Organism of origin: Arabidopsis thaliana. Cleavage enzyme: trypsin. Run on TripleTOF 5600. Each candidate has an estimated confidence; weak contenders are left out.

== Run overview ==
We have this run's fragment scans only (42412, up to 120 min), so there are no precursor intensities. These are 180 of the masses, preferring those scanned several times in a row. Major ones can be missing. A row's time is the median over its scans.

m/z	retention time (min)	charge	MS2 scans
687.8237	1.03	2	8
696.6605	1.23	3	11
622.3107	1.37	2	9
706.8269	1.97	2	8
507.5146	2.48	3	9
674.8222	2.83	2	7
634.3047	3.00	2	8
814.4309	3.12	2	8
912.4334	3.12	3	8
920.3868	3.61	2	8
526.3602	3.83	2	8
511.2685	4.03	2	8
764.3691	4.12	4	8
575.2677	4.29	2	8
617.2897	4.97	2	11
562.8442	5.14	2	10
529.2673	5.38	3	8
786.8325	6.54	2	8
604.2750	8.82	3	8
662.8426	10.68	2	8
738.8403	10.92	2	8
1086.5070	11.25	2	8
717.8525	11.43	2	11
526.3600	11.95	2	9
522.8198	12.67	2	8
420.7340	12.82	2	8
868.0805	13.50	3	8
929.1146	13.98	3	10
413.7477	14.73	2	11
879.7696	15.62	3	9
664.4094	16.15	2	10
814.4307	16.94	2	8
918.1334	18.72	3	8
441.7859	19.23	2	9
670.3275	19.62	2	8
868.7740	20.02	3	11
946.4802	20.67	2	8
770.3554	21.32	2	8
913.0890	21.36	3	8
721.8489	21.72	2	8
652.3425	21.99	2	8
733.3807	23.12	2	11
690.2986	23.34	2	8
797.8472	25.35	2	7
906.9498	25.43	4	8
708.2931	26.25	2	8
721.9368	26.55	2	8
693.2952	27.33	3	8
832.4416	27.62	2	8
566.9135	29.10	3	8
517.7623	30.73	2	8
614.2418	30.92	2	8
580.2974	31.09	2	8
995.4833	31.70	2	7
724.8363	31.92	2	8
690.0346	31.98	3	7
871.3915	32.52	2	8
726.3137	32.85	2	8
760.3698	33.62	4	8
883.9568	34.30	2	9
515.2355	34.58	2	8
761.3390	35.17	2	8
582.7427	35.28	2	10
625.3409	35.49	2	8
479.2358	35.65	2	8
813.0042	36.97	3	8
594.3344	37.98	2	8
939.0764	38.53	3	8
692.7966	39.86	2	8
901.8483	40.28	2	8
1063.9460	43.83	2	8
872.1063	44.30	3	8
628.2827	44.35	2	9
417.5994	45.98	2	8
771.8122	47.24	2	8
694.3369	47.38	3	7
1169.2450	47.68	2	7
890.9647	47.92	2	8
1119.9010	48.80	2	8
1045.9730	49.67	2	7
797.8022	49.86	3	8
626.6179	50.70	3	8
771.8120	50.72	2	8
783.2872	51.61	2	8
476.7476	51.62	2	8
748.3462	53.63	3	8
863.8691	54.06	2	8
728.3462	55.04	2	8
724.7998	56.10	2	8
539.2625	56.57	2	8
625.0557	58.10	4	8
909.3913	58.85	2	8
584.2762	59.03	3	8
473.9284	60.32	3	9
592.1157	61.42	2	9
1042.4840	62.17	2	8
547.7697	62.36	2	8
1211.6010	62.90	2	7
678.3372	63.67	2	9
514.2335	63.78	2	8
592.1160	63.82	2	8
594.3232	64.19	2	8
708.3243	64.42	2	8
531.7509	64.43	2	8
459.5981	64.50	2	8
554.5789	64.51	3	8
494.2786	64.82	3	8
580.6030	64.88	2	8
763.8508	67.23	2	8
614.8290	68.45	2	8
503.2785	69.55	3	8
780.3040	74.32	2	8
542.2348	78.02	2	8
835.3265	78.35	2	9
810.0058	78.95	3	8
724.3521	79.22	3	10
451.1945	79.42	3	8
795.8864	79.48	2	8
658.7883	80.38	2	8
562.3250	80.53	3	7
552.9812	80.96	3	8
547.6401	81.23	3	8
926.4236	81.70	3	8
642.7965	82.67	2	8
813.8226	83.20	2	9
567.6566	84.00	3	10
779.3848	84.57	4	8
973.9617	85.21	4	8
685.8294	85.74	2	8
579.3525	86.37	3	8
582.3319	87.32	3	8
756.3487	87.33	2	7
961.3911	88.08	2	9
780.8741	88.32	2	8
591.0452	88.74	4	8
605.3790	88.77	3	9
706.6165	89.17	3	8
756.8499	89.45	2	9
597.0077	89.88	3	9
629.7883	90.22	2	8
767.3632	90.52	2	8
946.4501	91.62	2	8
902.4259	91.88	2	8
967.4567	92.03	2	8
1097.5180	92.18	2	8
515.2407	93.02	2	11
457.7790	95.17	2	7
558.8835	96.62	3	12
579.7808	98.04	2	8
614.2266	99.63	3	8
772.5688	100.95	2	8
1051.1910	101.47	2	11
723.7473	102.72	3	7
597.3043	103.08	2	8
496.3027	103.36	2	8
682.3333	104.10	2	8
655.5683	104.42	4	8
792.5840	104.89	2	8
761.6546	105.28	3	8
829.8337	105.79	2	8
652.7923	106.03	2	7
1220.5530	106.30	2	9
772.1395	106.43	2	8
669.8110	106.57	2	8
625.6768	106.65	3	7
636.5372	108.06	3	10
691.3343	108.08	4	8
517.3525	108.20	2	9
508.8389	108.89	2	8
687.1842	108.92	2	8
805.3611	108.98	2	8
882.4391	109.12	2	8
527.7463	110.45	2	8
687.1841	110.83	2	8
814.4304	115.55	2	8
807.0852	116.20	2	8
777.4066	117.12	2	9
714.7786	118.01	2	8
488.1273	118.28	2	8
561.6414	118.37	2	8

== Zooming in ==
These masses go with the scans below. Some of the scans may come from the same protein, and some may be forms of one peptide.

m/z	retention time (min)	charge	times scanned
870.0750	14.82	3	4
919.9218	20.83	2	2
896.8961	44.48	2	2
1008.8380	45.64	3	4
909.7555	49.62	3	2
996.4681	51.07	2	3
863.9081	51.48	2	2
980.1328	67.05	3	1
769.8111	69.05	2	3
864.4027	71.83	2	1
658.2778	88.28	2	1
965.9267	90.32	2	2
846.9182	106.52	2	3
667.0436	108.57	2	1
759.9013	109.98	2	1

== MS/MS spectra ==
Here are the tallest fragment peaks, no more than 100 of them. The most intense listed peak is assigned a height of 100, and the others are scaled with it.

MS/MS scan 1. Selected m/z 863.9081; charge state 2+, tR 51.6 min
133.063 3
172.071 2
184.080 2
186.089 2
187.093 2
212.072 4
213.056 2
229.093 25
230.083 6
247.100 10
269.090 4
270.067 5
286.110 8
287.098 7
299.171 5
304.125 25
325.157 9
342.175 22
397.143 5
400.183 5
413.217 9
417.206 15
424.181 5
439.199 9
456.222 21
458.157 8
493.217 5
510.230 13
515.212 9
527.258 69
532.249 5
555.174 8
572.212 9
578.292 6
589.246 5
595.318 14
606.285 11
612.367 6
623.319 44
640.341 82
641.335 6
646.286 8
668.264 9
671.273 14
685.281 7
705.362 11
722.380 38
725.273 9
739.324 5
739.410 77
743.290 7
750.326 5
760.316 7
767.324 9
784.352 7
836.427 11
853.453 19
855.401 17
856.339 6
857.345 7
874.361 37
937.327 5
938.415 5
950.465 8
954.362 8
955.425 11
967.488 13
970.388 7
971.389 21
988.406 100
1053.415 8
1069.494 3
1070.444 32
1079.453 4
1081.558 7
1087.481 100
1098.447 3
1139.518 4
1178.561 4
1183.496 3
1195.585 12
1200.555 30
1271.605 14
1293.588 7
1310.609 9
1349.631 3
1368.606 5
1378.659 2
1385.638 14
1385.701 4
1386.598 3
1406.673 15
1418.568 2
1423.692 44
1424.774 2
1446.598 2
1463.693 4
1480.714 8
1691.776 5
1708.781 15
Fragment assignments: 133.063 is y1+, 247.100 is y2+, 304.125 is y3+, 417.206 is y4+, 532.249 is y5+, 646.286 is y6+, 760.316 is y7+, 874.361 is y8+, 988.406 is y9+, 1087.481 is y10+, 1200.555 is y11+, 1271.605 is y12+, 1385.638 is y13+, 229.093 is b2+, 342.175 is b3+, 456.222 is b4+, 527.258 is b5+, 640.341 is b6+, 739.410 is b7+, 853.453 is b8+, 967.488 is b9+, 1081.558 is b10+, 1195.585 is b11+, 1310.609 is b12+, 1423.692 is b13+, 1480.714 is b14+, 230.083 is y2-NH3+, 286.110 is y3-H2O+, 287.098 is y3-NH3+, 400.183 is y4-NH3+, 515.212 is y5-NH3+, 743.290 is y7-NH3+, 856.339 is y8-H2O+, 857.345 is y8-NH3+, 970.388 is y9-H2O+, 971.389 is y9-NH3+, 1070.444 is y10-NH3+, 1368.606 is y13-NH3+, 212.072 is b2-NH3+, 325.157 is b3-NH3+, 439.199 is b4-NH3+, 510.230 is b5-NH3+, 623.319 is b6-NH3+, 722.380 is b7-NH3+, 836.427 is b8-NH3+, 950.465 is b9-NH3+, 1178.561 is b11-NH3+, 1293.588 is b12-NH3+, 1406.673 is b13-NH3+, 1463.693 is b14-NH3+, 855.401 is p-NH3++, 172.071 is int(GN), 186.089 is int(NA), 299.171 is int(INA), 413.217 is int(NINA), 458.157 is int(NNND), 641.335 is b6+ isotope
Putative IDs:
#1 NNINAIVNNNNDLGNN - 99%
From: Trihelix transcription factor ASIL2 (ASIL2, Q9LJG8)

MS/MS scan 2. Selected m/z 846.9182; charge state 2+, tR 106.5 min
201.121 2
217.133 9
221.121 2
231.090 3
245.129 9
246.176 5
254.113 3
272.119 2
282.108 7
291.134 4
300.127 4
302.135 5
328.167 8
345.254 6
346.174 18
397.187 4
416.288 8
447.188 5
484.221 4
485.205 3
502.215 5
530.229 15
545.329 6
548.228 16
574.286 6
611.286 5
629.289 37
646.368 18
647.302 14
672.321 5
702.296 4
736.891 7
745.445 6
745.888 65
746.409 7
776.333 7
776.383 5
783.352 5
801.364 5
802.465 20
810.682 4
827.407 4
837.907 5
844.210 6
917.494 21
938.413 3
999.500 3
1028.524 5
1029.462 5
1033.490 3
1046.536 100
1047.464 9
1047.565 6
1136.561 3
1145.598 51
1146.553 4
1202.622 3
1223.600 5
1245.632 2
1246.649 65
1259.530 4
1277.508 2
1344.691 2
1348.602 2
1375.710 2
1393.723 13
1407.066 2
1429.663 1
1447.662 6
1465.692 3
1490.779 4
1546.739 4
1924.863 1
Fragment assignments: 246.176 is y2+, 345.254 is y3+, 416.288 is y4+, 545.329 is y5+, 646.368 is y6+, 745.445 is y7+, 802.465 is y8+, 917.494 is y9+, 1046.536 is y10+, 1145.598 is y11+, 1246.649 is y12+, 1393.723 is y13+, 1490.779 is y14+, 745.888 is y14++, 447.188 is b4+, 548.228 is b5+, 647.302 is b6+, 776.333 is b7+, 1047.464 is b10+, 1348.602 is b13+, 1447.662 is b14+, 1546.739 is b15+, 1028.524 is y10-H2O+, 1375.710 is y13-H2O+, 736.891 is y14-H2O++, 282.108 is b3-H2O+, 530.229 is b5-H2O+, 629.289 is b6-H2O+, 1029.462 is b10-H2O+, 1259.530 is b12-H2O+, 1429.663 is b14-H2O+, 272.119 is a3+, 837.907 is p-H2O++, 201.121 is int(TV), 217.133 is int(PF-CO), 245.129 is int(PF), 302.135 is int(TEA), 328.167 is int(PFT-H2O), 346.174 is int(PFT), 574.286 is int(PFTVE)
Putative IDs:
#1 DSPFTVEDGVTEAVVK - 99%
From: Patellin-2 (PATL2, Q56ZI2)

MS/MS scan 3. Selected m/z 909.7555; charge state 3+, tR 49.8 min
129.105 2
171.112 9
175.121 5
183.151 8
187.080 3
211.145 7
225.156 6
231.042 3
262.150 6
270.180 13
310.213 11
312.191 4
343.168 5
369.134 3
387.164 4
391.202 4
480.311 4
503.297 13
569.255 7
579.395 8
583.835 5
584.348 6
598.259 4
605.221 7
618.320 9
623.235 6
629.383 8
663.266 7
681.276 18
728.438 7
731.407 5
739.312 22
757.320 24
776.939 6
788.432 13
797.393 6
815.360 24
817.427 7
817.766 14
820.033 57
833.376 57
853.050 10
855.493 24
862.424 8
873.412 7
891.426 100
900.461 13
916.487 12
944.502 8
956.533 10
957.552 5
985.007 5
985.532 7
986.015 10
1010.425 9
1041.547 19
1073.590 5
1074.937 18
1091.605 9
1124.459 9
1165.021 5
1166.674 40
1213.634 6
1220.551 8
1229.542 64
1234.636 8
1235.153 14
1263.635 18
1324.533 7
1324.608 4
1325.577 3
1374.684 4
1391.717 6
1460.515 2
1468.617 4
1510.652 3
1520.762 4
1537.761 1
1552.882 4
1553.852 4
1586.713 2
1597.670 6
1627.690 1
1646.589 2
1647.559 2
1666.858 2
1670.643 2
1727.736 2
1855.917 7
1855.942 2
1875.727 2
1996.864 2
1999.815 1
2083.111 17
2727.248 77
Fragment assignments: 175.121 is y1+, 262.150 is y2+, 503.297 is y5+, 618.320 is y6+, 731.407 is y7+, 788.432 is y8+, 916.487 is y9+, 1324.533 is y10+, 1510.652 is y11+, 1597.670 is y12+, 1074.937 is y17++, 1124.459 is y18++, 1229.542 is y20++, 820.033 is y20+++, 853.050 is y21+++, 171.112 is b2+, 270.180 is b3+, 480.311 is b5+, 579.395 is b6+, 1996.864 is b16+, 1220.551 is y20-H2O++, 2727.248 is p+, 310.213 is int(LVP), 343.168 is int(GLDG)
Putative IDs:
#1 GLVPLVGSYDESWC(gsh)QGLDGLASR - 90%
From: Fructose-bisphosphate aldolase 1, chloroplastic (FBA1, Q9SJU4)

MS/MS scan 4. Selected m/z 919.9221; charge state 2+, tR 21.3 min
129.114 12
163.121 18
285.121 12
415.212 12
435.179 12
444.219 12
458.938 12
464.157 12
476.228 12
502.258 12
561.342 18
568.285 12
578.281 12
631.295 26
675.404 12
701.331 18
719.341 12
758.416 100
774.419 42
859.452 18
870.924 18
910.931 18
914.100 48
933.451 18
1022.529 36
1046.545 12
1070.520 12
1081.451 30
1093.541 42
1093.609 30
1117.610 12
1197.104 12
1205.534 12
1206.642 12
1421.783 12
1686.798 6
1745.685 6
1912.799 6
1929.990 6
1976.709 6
Fragment assignments: 758.416 is y6+, 859.452 is y7+, 1022.529 is y8+, 1093.541 is y9+, 1206.642 is y10+, 1421.783 is y12+, 1081.451 is b9+, 719.341 is b7-H3PO4+, 870.924 is p-H3PO4++, 910.931 is p-H2O++, 129.114 is Imm-R
Putative IDs:
#1 S(ph)YSTNLAYTPPEFLR - 55%
#2 SYS(ph)TNLAYTPPEFLR - 10%
#3 S(ph)YSTNLAFTPPEYLR - 10%
#4 SYST(ph)NLAYTPPEFLR - 5%
From: Serine/threonine-protein kinase BSK2 (BSK2, Q9LS26), if the peptide is right

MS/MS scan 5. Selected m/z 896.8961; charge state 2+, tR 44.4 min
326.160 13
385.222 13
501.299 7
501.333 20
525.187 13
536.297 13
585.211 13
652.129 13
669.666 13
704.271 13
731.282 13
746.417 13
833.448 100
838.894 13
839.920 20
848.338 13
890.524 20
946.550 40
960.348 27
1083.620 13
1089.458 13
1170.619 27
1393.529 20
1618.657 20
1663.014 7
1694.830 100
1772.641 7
Fragment assignments: 501.299 is y4+, 746.417 is y7+, 833.448 is y8+, 946.550 is y9+, 1083.620 is y10+, 1170.619 is y11+, 960.348 is b8+, 1618.657 is b15+, 385.222 is y3-NH3+, 525.187 is b5-H3PO4+
Putative IDs:
#1 (pyro)-QDS(ph)TQSHISSASVNLR - 60%
#2 (pyro)-QDST(ph)QSHISSASVNLR - 25%
From: Regulator of Vps4 activity in the MVB pathway protein (ISTL5, F4ITF9)

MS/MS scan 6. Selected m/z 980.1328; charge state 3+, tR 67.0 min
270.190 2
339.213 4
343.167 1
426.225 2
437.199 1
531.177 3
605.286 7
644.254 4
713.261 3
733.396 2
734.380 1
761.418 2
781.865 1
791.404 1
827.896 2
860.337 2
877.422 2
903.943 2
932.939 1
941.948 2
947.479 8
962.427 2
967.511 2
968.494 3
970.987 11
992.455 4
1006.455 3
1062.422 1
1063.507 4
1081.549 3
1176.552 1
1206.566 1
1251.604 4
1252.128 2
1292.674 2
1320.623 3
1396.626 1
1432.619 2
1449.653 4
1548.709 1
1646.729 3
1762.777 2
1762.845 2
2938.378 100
Fragment assignments: 877.422 is y7+, 1006.455 is y8+, 1206.566 is y10+, 1320.623 is y11+, 1449.653 is y12+, 1548.709 is y13+, 1762.777 is y15+, 1251.604 is y24++, 270.190 is b2+, 437.199 is b3+, 992.455 is b10+, 1063.507 is b11+, 1176.552 is b12+, 1396.626 is b26++, 1432.619 is y12-NH3+, 1646.729 is y14-NH3+, 339.213 is b3-H3PO4+, 1292.674 is b14-H3PO4+, 947.479 is p-H3PO4+++, 2938.378 is p+, 343.167 is int(VEN)
Putative IDs:
#1 RLS(ph)PGSSVGAAIVDVENSLESDERENK - 90%
From: 5'-3' exoribonuclease 3 (XRN3, Q9FQ03)

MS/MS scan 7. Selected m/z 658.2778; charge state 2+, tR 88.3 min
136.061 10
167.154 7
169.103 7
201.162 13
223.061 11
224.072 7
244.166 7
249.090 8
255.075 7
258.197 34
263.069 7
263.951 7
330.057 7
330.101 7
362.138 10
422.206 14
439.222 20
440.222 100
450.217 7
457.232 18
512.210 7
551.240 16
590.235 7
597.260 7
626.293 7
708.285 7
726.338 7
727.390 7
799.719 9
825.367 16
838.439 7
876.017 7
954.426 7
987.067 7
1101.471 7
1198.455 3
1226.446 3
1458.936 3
Fragment assignments: 244.166 is y2+, 597.260 is y5+, 825.367 is y7+, 954.426 is y8+, 1101.471 is y9+, 551.240 is y9++, 362.138 is b3+, 590.235 is b5+, 708.285 is y6-H2O+, 727.390 is y7-H3PO4+, 1198.455 is y10-H2O+
Putative IDs:
#1 VDM(ox)EVETAT(ph)PK - 75%
#2 VDM(ox)EVET(ph)ATPK - 25%
From: Protein EMBRYO DEFECTIVE 514 (EMB514, Q8L557)

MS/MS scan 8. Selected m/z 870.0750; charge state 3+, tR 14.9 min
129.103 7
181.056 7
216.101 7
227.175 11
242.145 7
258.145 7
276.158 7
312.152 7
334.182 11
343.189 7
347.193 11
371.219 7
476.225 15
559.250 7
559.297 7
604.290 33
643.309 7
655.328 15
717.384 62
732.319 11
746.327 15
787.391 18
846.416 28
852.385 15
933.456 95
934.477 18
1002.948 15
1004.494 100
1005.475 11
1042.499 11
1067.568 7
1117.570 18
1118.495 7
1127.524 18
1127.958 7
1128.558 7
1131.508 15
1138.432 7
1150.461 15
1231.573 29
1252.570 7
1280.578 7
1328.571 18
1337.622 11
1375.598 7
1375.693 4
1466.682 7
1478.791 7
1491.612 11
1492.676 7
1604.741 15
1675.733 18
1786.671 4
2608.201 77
Fragment assignments: 276.158 is y2+, 347.193 is y3+, 476.225 is y4+, 604.290 is y5+, 717.384 is y6+, 846.416 is y7+, 933.456 is y8+, 1004.494 is y9+, 1117.570 is y10+, 559.297 is y10++, 1337.622 is y12+, 1466.682 is y13+, 1127.524 is y19++, 227.175 is b2+, 1328.571 is b11+, 1491.612 is b12+, 746.327 is b12++, 1604.741 is b13+, 1675.733 is b14+, 1002.948 is b17++, 1131.508 is b19++, 1231.573 is b21++, 129.103 is y1-H2O+, 258.145 is y2-H2O+, 1118.495 is y19-H2O++, 787.391 is b7-H3PO4+, 2608.201 is p+, 216.101 is int(QS), 242.145 is int(LQ)
Putative IDs:
#1 ILQSES(ph)FKEEGYLASELQEAEK - 60%
#2 ILQS(ph)ESFKEEGYLASELQEAEK - 40%
From: Patellin-2 (PATL2, Q56ZI2)

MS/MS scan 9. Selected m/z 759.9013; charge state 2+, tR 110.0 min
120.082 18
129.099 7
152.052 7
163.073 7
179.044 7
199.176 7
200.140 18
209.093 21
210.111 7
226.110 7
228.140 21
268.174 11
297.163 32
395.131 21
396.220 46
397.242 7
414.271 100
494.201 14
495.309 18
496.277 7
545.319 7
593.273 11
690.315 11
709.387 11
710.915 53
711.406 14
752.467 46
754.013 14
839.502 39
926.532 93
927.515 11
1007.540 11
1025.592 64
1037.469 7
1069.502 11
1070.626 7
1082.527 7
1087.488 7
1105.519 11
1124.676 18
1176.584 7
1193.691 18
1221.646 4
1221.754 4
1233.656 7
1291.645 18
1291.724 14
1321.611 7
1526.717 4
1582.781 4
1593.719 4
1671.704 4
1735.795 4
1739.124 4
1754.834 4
Fragment assignments: 414.271 is y4+, 752.467 is y7+, 839.502 is y8+, 926.532 is y9+, 1025.592 is y10+, 1124.676 is y11+, 1291.645 is y12+, 228.140 is b2+, 395.131 is b3+, 494.201 is b4+, 593.273 is b5+, 1105.519 is b10+, 129.099 is y1-H2O+, 397.242 is y4-NH3+, 1193.691 is y12-H3PO4+, 297.163 is b3-H3PO4+, 396.220 is b4-H3PO4+, 495.309 is b5-H3PO4+, 1007.540 is b10-H3PO4+, 1087.488 is b10-H2O+, 200.140 is a2+, 710.915 is p-H3PO4++, 711.406 is p-H3PO4++ isotope
Putative IDs:
#1 NIS(ph)VVSSPQIPGLK - 99%
From: Elongator complex protein 4 (ELP4, Q9C778)

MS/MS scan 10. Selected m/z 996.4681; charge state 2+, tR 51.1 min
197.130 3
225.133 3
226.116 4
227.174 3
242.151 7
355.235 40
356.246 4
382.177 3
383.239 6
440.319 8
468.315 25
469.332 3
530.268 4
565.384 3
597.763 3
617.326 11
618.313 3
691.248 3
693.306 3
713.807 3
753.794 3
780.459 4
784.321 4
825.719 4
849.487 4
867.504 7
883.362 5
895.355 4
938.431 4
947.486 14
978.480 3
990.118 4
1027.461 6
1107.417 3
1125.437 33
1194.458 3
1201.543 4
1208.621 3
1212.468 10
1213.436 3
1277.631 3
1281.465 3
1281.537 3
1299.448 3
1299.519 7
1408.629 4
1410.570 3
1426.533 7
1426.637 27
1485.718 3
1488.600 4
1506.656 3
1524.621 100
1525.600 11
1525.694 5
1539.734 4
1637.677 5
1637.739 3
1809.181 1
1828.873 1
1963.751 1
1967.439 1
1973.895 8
Fragment assignments: 617.326 is y6+, 784.321 is y7+, 1125.437 is y10+, 1212.468 is y11+, 1299.519 is y12+, 1524.621 is y14+, 1637.677 is y15+, 883.362 is y16++, 227.174 is b2+, 355.235 is b3+, 468.315 is b4+, 565.384 is b5+, 780.459 is b7+, 867.504 is b8+, 1208.621 is b11+, 895.355 is y8-H2O+, 1027.461 is y10-H3PO4+, 1107.417 is y10-H2O+, 1194.458 is y11-H2O+, 1201.543 is y12-H3PO4+, 1281.465 is y12-H2O+, 1410.570 is y13-NH3+, 1426.637 is y14-H3PO4+, 1506.656 is y14-H2O+, 713.807 is y14-H3PO4++, 753.794 is y14-H2O++, 1539.734 is y15-H3PO4+, 849.487 is b8-H2O+, 1277.631 is b12-H3PO4+, 440.319 is a4+, 947.486 is p-H3PO4++, 226.116 is int(PQ), 242.151 is int(IQ), 1525.600 is y14+ isotope
Putative IDs:
#1 IIQLPQSSPDES(ph)PNASTK - 90%
From: Protein DECREASED SIZE EXCLUSION LIMIT 1 (DSE1, Q3MV14)

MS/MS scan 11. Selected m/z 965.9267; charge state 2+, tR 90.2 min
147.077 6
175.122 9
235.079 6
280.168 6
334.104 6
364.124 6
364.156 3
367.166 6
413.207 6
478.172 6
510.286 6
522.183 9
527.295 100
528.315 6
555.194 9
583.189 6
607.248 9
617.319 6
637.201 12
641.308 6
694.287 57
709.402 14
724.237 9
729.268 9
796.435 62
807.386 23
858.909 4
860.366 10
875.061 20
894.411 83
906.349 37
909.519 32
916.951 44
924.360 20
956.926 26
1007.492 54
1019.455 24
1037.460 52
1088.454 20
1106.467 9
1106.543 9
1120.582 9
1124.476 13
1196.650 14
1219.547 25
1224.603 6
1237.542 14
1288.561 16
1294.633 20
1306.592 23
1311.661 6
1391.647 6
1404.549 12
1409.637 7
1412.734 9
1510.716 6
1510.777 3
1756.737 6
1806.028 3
Fragment assignments: 175.122 is y1+, 527.295 is y5+, 694.287 is y6+, 807.386 is y7+, 894.411 is y8+, 1007.492 is y9+, 1120.582 is y10+, 1294.633 is y12+, 1409.637 is y13+, 1510.716 is y14+, 522.183 is b5+, 637.201 is b6+, 724.237 is b7+, 924.360 is b9+, 1037.460 is b10+, 1124.476 is b11+, 1237.542 is b12+, 1404.549 is b13+, 1756.737 is b17+, 413.207 is y4-NH3+, 510.286 is y5-NH3+, 709.402 is y7-H3PO4+, 796.435 is y8-H3PO4+, 909.519 is y9-H3PO4+, 1196.650 is y12-H3PO4+, 1311.661 is y13-H3PO4+, 1391.647 is y13-H2O+, 1412.734 is y14-H3PO4+, 860.366 is b9-CH4SO+, 906.349 is b9-H2O+, 1019.455 is b10-H2O+, 1106.467 is b11-H2O+, 1219.547 is b12-H2O+, 1306.592 is b13-H3PO4+, 916.951 is p-H3PO4++, 956.926 is p-H2O++, 334.104 is int(GEM(ox))
Putative IDs:
#1 SGEM(ox)TDSSLLSIS(ph)PPSAR - 95%
From: Beta-amylase 1, chloroplastic (BAM1, Q9LIR6)

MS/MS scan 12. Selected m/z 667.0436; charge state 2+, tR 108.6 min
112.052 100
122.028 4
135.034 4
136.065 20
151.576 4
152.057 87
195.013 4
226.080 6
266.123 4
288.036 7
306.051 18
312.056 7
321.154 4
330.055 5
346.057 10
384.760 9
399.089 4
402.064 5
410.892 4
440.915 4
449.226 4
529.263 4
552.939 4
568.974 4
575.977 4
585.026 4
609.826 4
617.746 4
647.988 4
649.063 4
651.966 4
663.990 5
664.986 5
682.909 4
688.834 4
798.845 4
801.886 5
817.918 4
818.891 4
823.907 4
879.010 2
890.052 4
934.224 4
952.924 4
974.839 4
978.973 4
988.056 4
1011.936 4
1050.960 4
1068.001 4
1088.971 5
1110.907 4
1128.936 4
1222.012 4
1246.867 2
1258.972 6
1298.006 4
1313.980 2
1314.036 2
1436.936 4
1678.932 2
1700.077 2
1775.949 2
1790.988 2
Fragment assignments: nothing assigned
Putative IDs: no peptide assigned

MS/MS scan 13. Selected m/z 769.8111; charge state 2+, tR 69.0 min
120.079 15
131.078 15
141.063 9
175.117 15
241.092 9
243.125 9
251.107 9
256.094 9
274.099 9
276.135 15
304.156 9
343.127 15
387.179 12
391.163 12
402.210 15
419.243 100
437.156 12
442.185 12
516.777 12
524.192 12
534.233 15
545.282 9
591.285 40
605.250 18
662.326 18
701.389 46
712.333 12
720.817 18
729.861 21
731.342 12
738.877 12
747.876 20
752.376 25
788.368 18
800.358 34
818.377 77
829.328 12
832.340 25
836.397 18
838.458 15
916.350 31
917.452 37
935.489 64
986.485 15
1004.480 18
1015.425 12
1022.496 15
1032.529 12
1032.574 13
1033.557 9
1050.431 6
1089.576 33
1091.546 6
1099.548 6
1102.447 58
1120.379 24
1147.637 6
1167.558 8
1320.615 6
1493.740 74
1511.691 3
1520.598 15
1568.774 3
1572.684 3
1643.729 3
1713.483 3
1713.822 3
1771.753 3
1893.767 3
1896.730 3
Fragment assignments: 175.117 is y1+, 419.243 is y3+, 591.285 is y5+, 662.326 is y6+, 829.328 is y7+, 916.350 is y8+, 1015.425 is y9+, 1102.447 is y10+, 274.099 is b3+, 437.156 is b4+, 524.192 is b5+, 1120.379 is b11+, 402.210 is y3-NH3+, 731.342 is y7-H3PO4+, 818.377 is y8-H3PO4+, 917.452 is y9-H3PO4+, 1004.480 is y10-H3PO4+, 1167.558 is y11-H3PO4+, 141.063 is b2-H2O+, 256.094 is b3-H2O+, 605.250 is b6-H2O+, 131.078 is a2+, 720.817 is p-H3PO4++, 120.079 is Imm-F
Putative IDs:
#1 ASDYSVSS(ph)AGDPFR - 98%
From: Probable ADP-ribosylation factor GTPase-activating protein AGD14 (AGD14, Q8RXE7)

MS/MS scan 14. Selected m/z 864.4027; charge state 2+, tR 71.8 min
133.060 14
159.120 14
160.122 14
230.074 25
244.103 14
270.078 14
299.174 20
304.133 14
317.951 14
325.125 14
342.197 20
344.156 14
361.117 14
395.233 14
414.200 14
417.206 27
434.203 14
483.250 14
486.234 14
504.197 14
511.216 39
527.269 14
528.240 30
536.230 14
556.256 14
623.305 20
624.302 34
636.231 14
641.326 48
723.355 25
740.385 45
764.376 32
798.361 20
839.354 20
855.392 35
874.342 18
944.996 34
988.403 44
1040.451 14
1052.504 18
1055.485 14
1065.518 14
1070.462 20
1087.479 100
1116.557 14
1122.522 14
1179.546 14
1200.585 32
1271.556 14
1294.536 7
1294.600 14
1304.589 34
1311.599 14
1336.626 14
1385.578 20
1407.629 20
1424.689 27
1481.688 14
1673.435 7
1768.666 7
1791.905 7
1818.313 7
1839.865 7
Relative to scan 1, the neutral mass is about 0.99 Da heavier. Recurring here: that scan's y1+, y3+, y4+, y8+, y9+ and y10+. Moved by the same mass: scan 1's b5+ to 528.240, b6+ to 641.326, b7+ to 740.385, b12+ to 1311.599, b13+ to 1424.689.
Fragment assignments: 133.060 is y1+, 304.133 is y3+, 417.206 is y4+, 874.342 is y8+, 988.403 is y9+, 1087.479 is y10+, 1200.585 is y11+, 1271.556 is y12+, 230.074 is b2+, 528.240 is b5+, 641.326 is b6+, 740.385 is b7+, 1311.599 is b12+, 1424.689 is b13+, 1481.688 is b14+, 1070.462 is y10-NH3+, 511.216 is b5-NH3+, 623.305 is b6-H2O+, 624.302 is b6-NH3+, 723.355 is b7-NH3+, 1065.518 is b10-NH3+, 1179.546 is b11-NH3+, 1294.536 is b12-NH3+, 1407.629 is b13-NH3+, 855.392 is p-H2O++, 299.174 is int(INA), 414.200 is int(N(deam)INA)
Putative IDs:
#1 NN(deam)INAIVNNNNDLGNN - 55%
#2 NNIN(deam)AIVNNNNDLGNN - 20%
#3 N(deam)NINAIVNNNNDLGNN - 20%
From: Trihelix transcription factor ASIL2 (ASIL2, Q9LJG8)

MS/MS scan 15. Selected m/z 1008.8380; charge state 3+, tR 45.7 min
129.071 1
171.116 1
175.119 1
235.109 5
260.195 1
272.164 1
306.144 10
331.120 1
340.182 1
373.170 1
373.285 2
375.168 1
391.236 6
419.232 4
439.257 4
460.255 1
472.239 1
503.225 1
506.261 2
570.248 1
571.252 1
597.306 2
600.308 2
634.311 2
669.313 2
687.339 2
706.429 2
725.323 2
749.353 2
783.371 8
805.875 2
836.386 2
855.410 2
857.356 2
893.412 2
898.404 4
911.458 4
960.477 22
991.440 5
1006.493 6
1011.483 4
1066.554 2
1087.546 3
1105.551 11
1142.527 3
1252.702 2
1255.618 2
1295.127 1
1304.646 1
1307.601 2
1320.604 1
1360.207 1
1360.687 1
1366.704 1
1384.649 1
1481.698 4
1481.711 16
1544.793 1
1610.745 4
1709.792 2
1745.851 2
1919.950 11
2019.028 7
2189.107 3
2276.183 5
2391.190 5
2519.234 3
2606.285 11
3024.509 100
Fragment assignments: 175.119 is y1+, 460.255 is y4+, 597.306 is y5+, 783.371 is y7+, 898.404 is y8+, 1011.483 is y9+, 1142.527 is y10+, 1255.618 is y11+, 1384.649 is y12+, 1481.711 is y13+, 1610.745 is y14+, 805.875 is y14++, 1709.792 is y15+, 855.410 is y15++, 1919.950 is y17+, 960.477 is y17++, 2019.028 is y18+, 1066.554 is y19++, 2189.107 is y20+, 2276.183 is y21+, 2391.190 is y22+, 2519.234 is y23+, 2606.285 is y24+, 1360.207 is y25++, 235.109 is b2+, 306.144 is b3+, 419.232 is b4+, 506.261 is b5+, 634.311 is b6+, 749.353 is b7+, 836.386 is b8+, 893.412 is b9+, 1006.493 is b10+, 1105.551 is b11+, 1295.127 is y24-NH3++, 1087.546 is b11-H2O+, 391.236 is a4+, 3024.509 is p+, 171.116 is int(GL), 272.164 is int(AIS), 331.120 is int(SQD), 340.182 is int(PEI), 373.170 is int(DSGL), 439.257 is int(PIVE), 1360.687 is y25++ isotope
Putative IDs:
#1 YAAISQDSGLVPIVEPEIMLDGEHGIDR - 99%
From: Fructose-bisphosphate aldolase 1, chloroplastic (FBA1, Q9SJU4)

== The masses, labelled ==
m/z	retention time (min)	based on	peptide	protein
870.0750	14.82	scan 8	ILQSES(ph)FKEEGYLASELQEAEK (site uncertain)	PATL2
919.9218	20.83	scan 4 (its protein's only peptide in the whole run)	S(ph)YSTNLAYTPPEFLR (uncertain)	BSK2, if the peptide is right (rests on one peptide)
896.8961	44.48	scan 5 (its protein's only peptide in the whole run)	(pyro)-QDS(ph)TQSHISSASVNLR (site uncertain)	ISTL5 (rests on one peptide)
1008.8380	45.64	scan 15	YAAISQDSGLVPIVEPEIMLDGEHGIDR	FBA1
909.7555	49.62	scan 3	GLVPLVGSYDESWC(gsh)QGLDGLASR	FBA1
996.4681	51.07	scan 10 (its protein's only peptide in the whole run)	IIQLPQSSPDES(ph)PNASTK	DSE1 (rests on one peptide)
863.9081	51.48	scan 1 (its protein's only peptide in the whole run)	NNINAIVNNNNDLGNN	ASIL2 (rests on one peptide)
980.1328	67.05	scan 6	RLS(ph)PGSSVGAAIVDVENSLESDERENK	XRN3
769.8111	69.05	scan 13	ASDYSVSS(ph)AGDPFR	AGD14
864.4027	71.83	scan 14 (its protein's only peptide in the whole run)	NN(deam)INAIVNNNNDLGNN (site uncertain)	ASIL2 (rests on one peptide)
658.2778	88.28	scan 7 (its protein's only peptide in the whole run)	VDM(ox)EVETAT(ph)PK (site uncertain)	EMB514 (rests on one peptide)
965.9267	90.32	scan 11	SGEM(ox)TDSSLLSIS(ph)PPSAR	BAM1
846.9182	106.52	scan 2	DSPFTVEDGVTEAVVK	PATL2
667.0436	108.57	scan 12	not assigned	-
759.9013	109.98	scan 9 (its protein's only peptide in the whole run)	NIS(ph)VVSSPQIPGLK	ELP4 (rests on one peptide)

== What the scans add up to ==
- Scans 2 and 8: 2 peptides of Patellin-2 (PATL2, Q56ZI2). These scans cover residues 74-95 and 574-589 of its 683 residues.
- Scans 3 and 15: 2 peptides of Fructose-bisphosphate aldolase 1, chloroplastic (FBA1, Q9SJU4). These scans cover residues 151-173 and 212-239 of its 399 residues.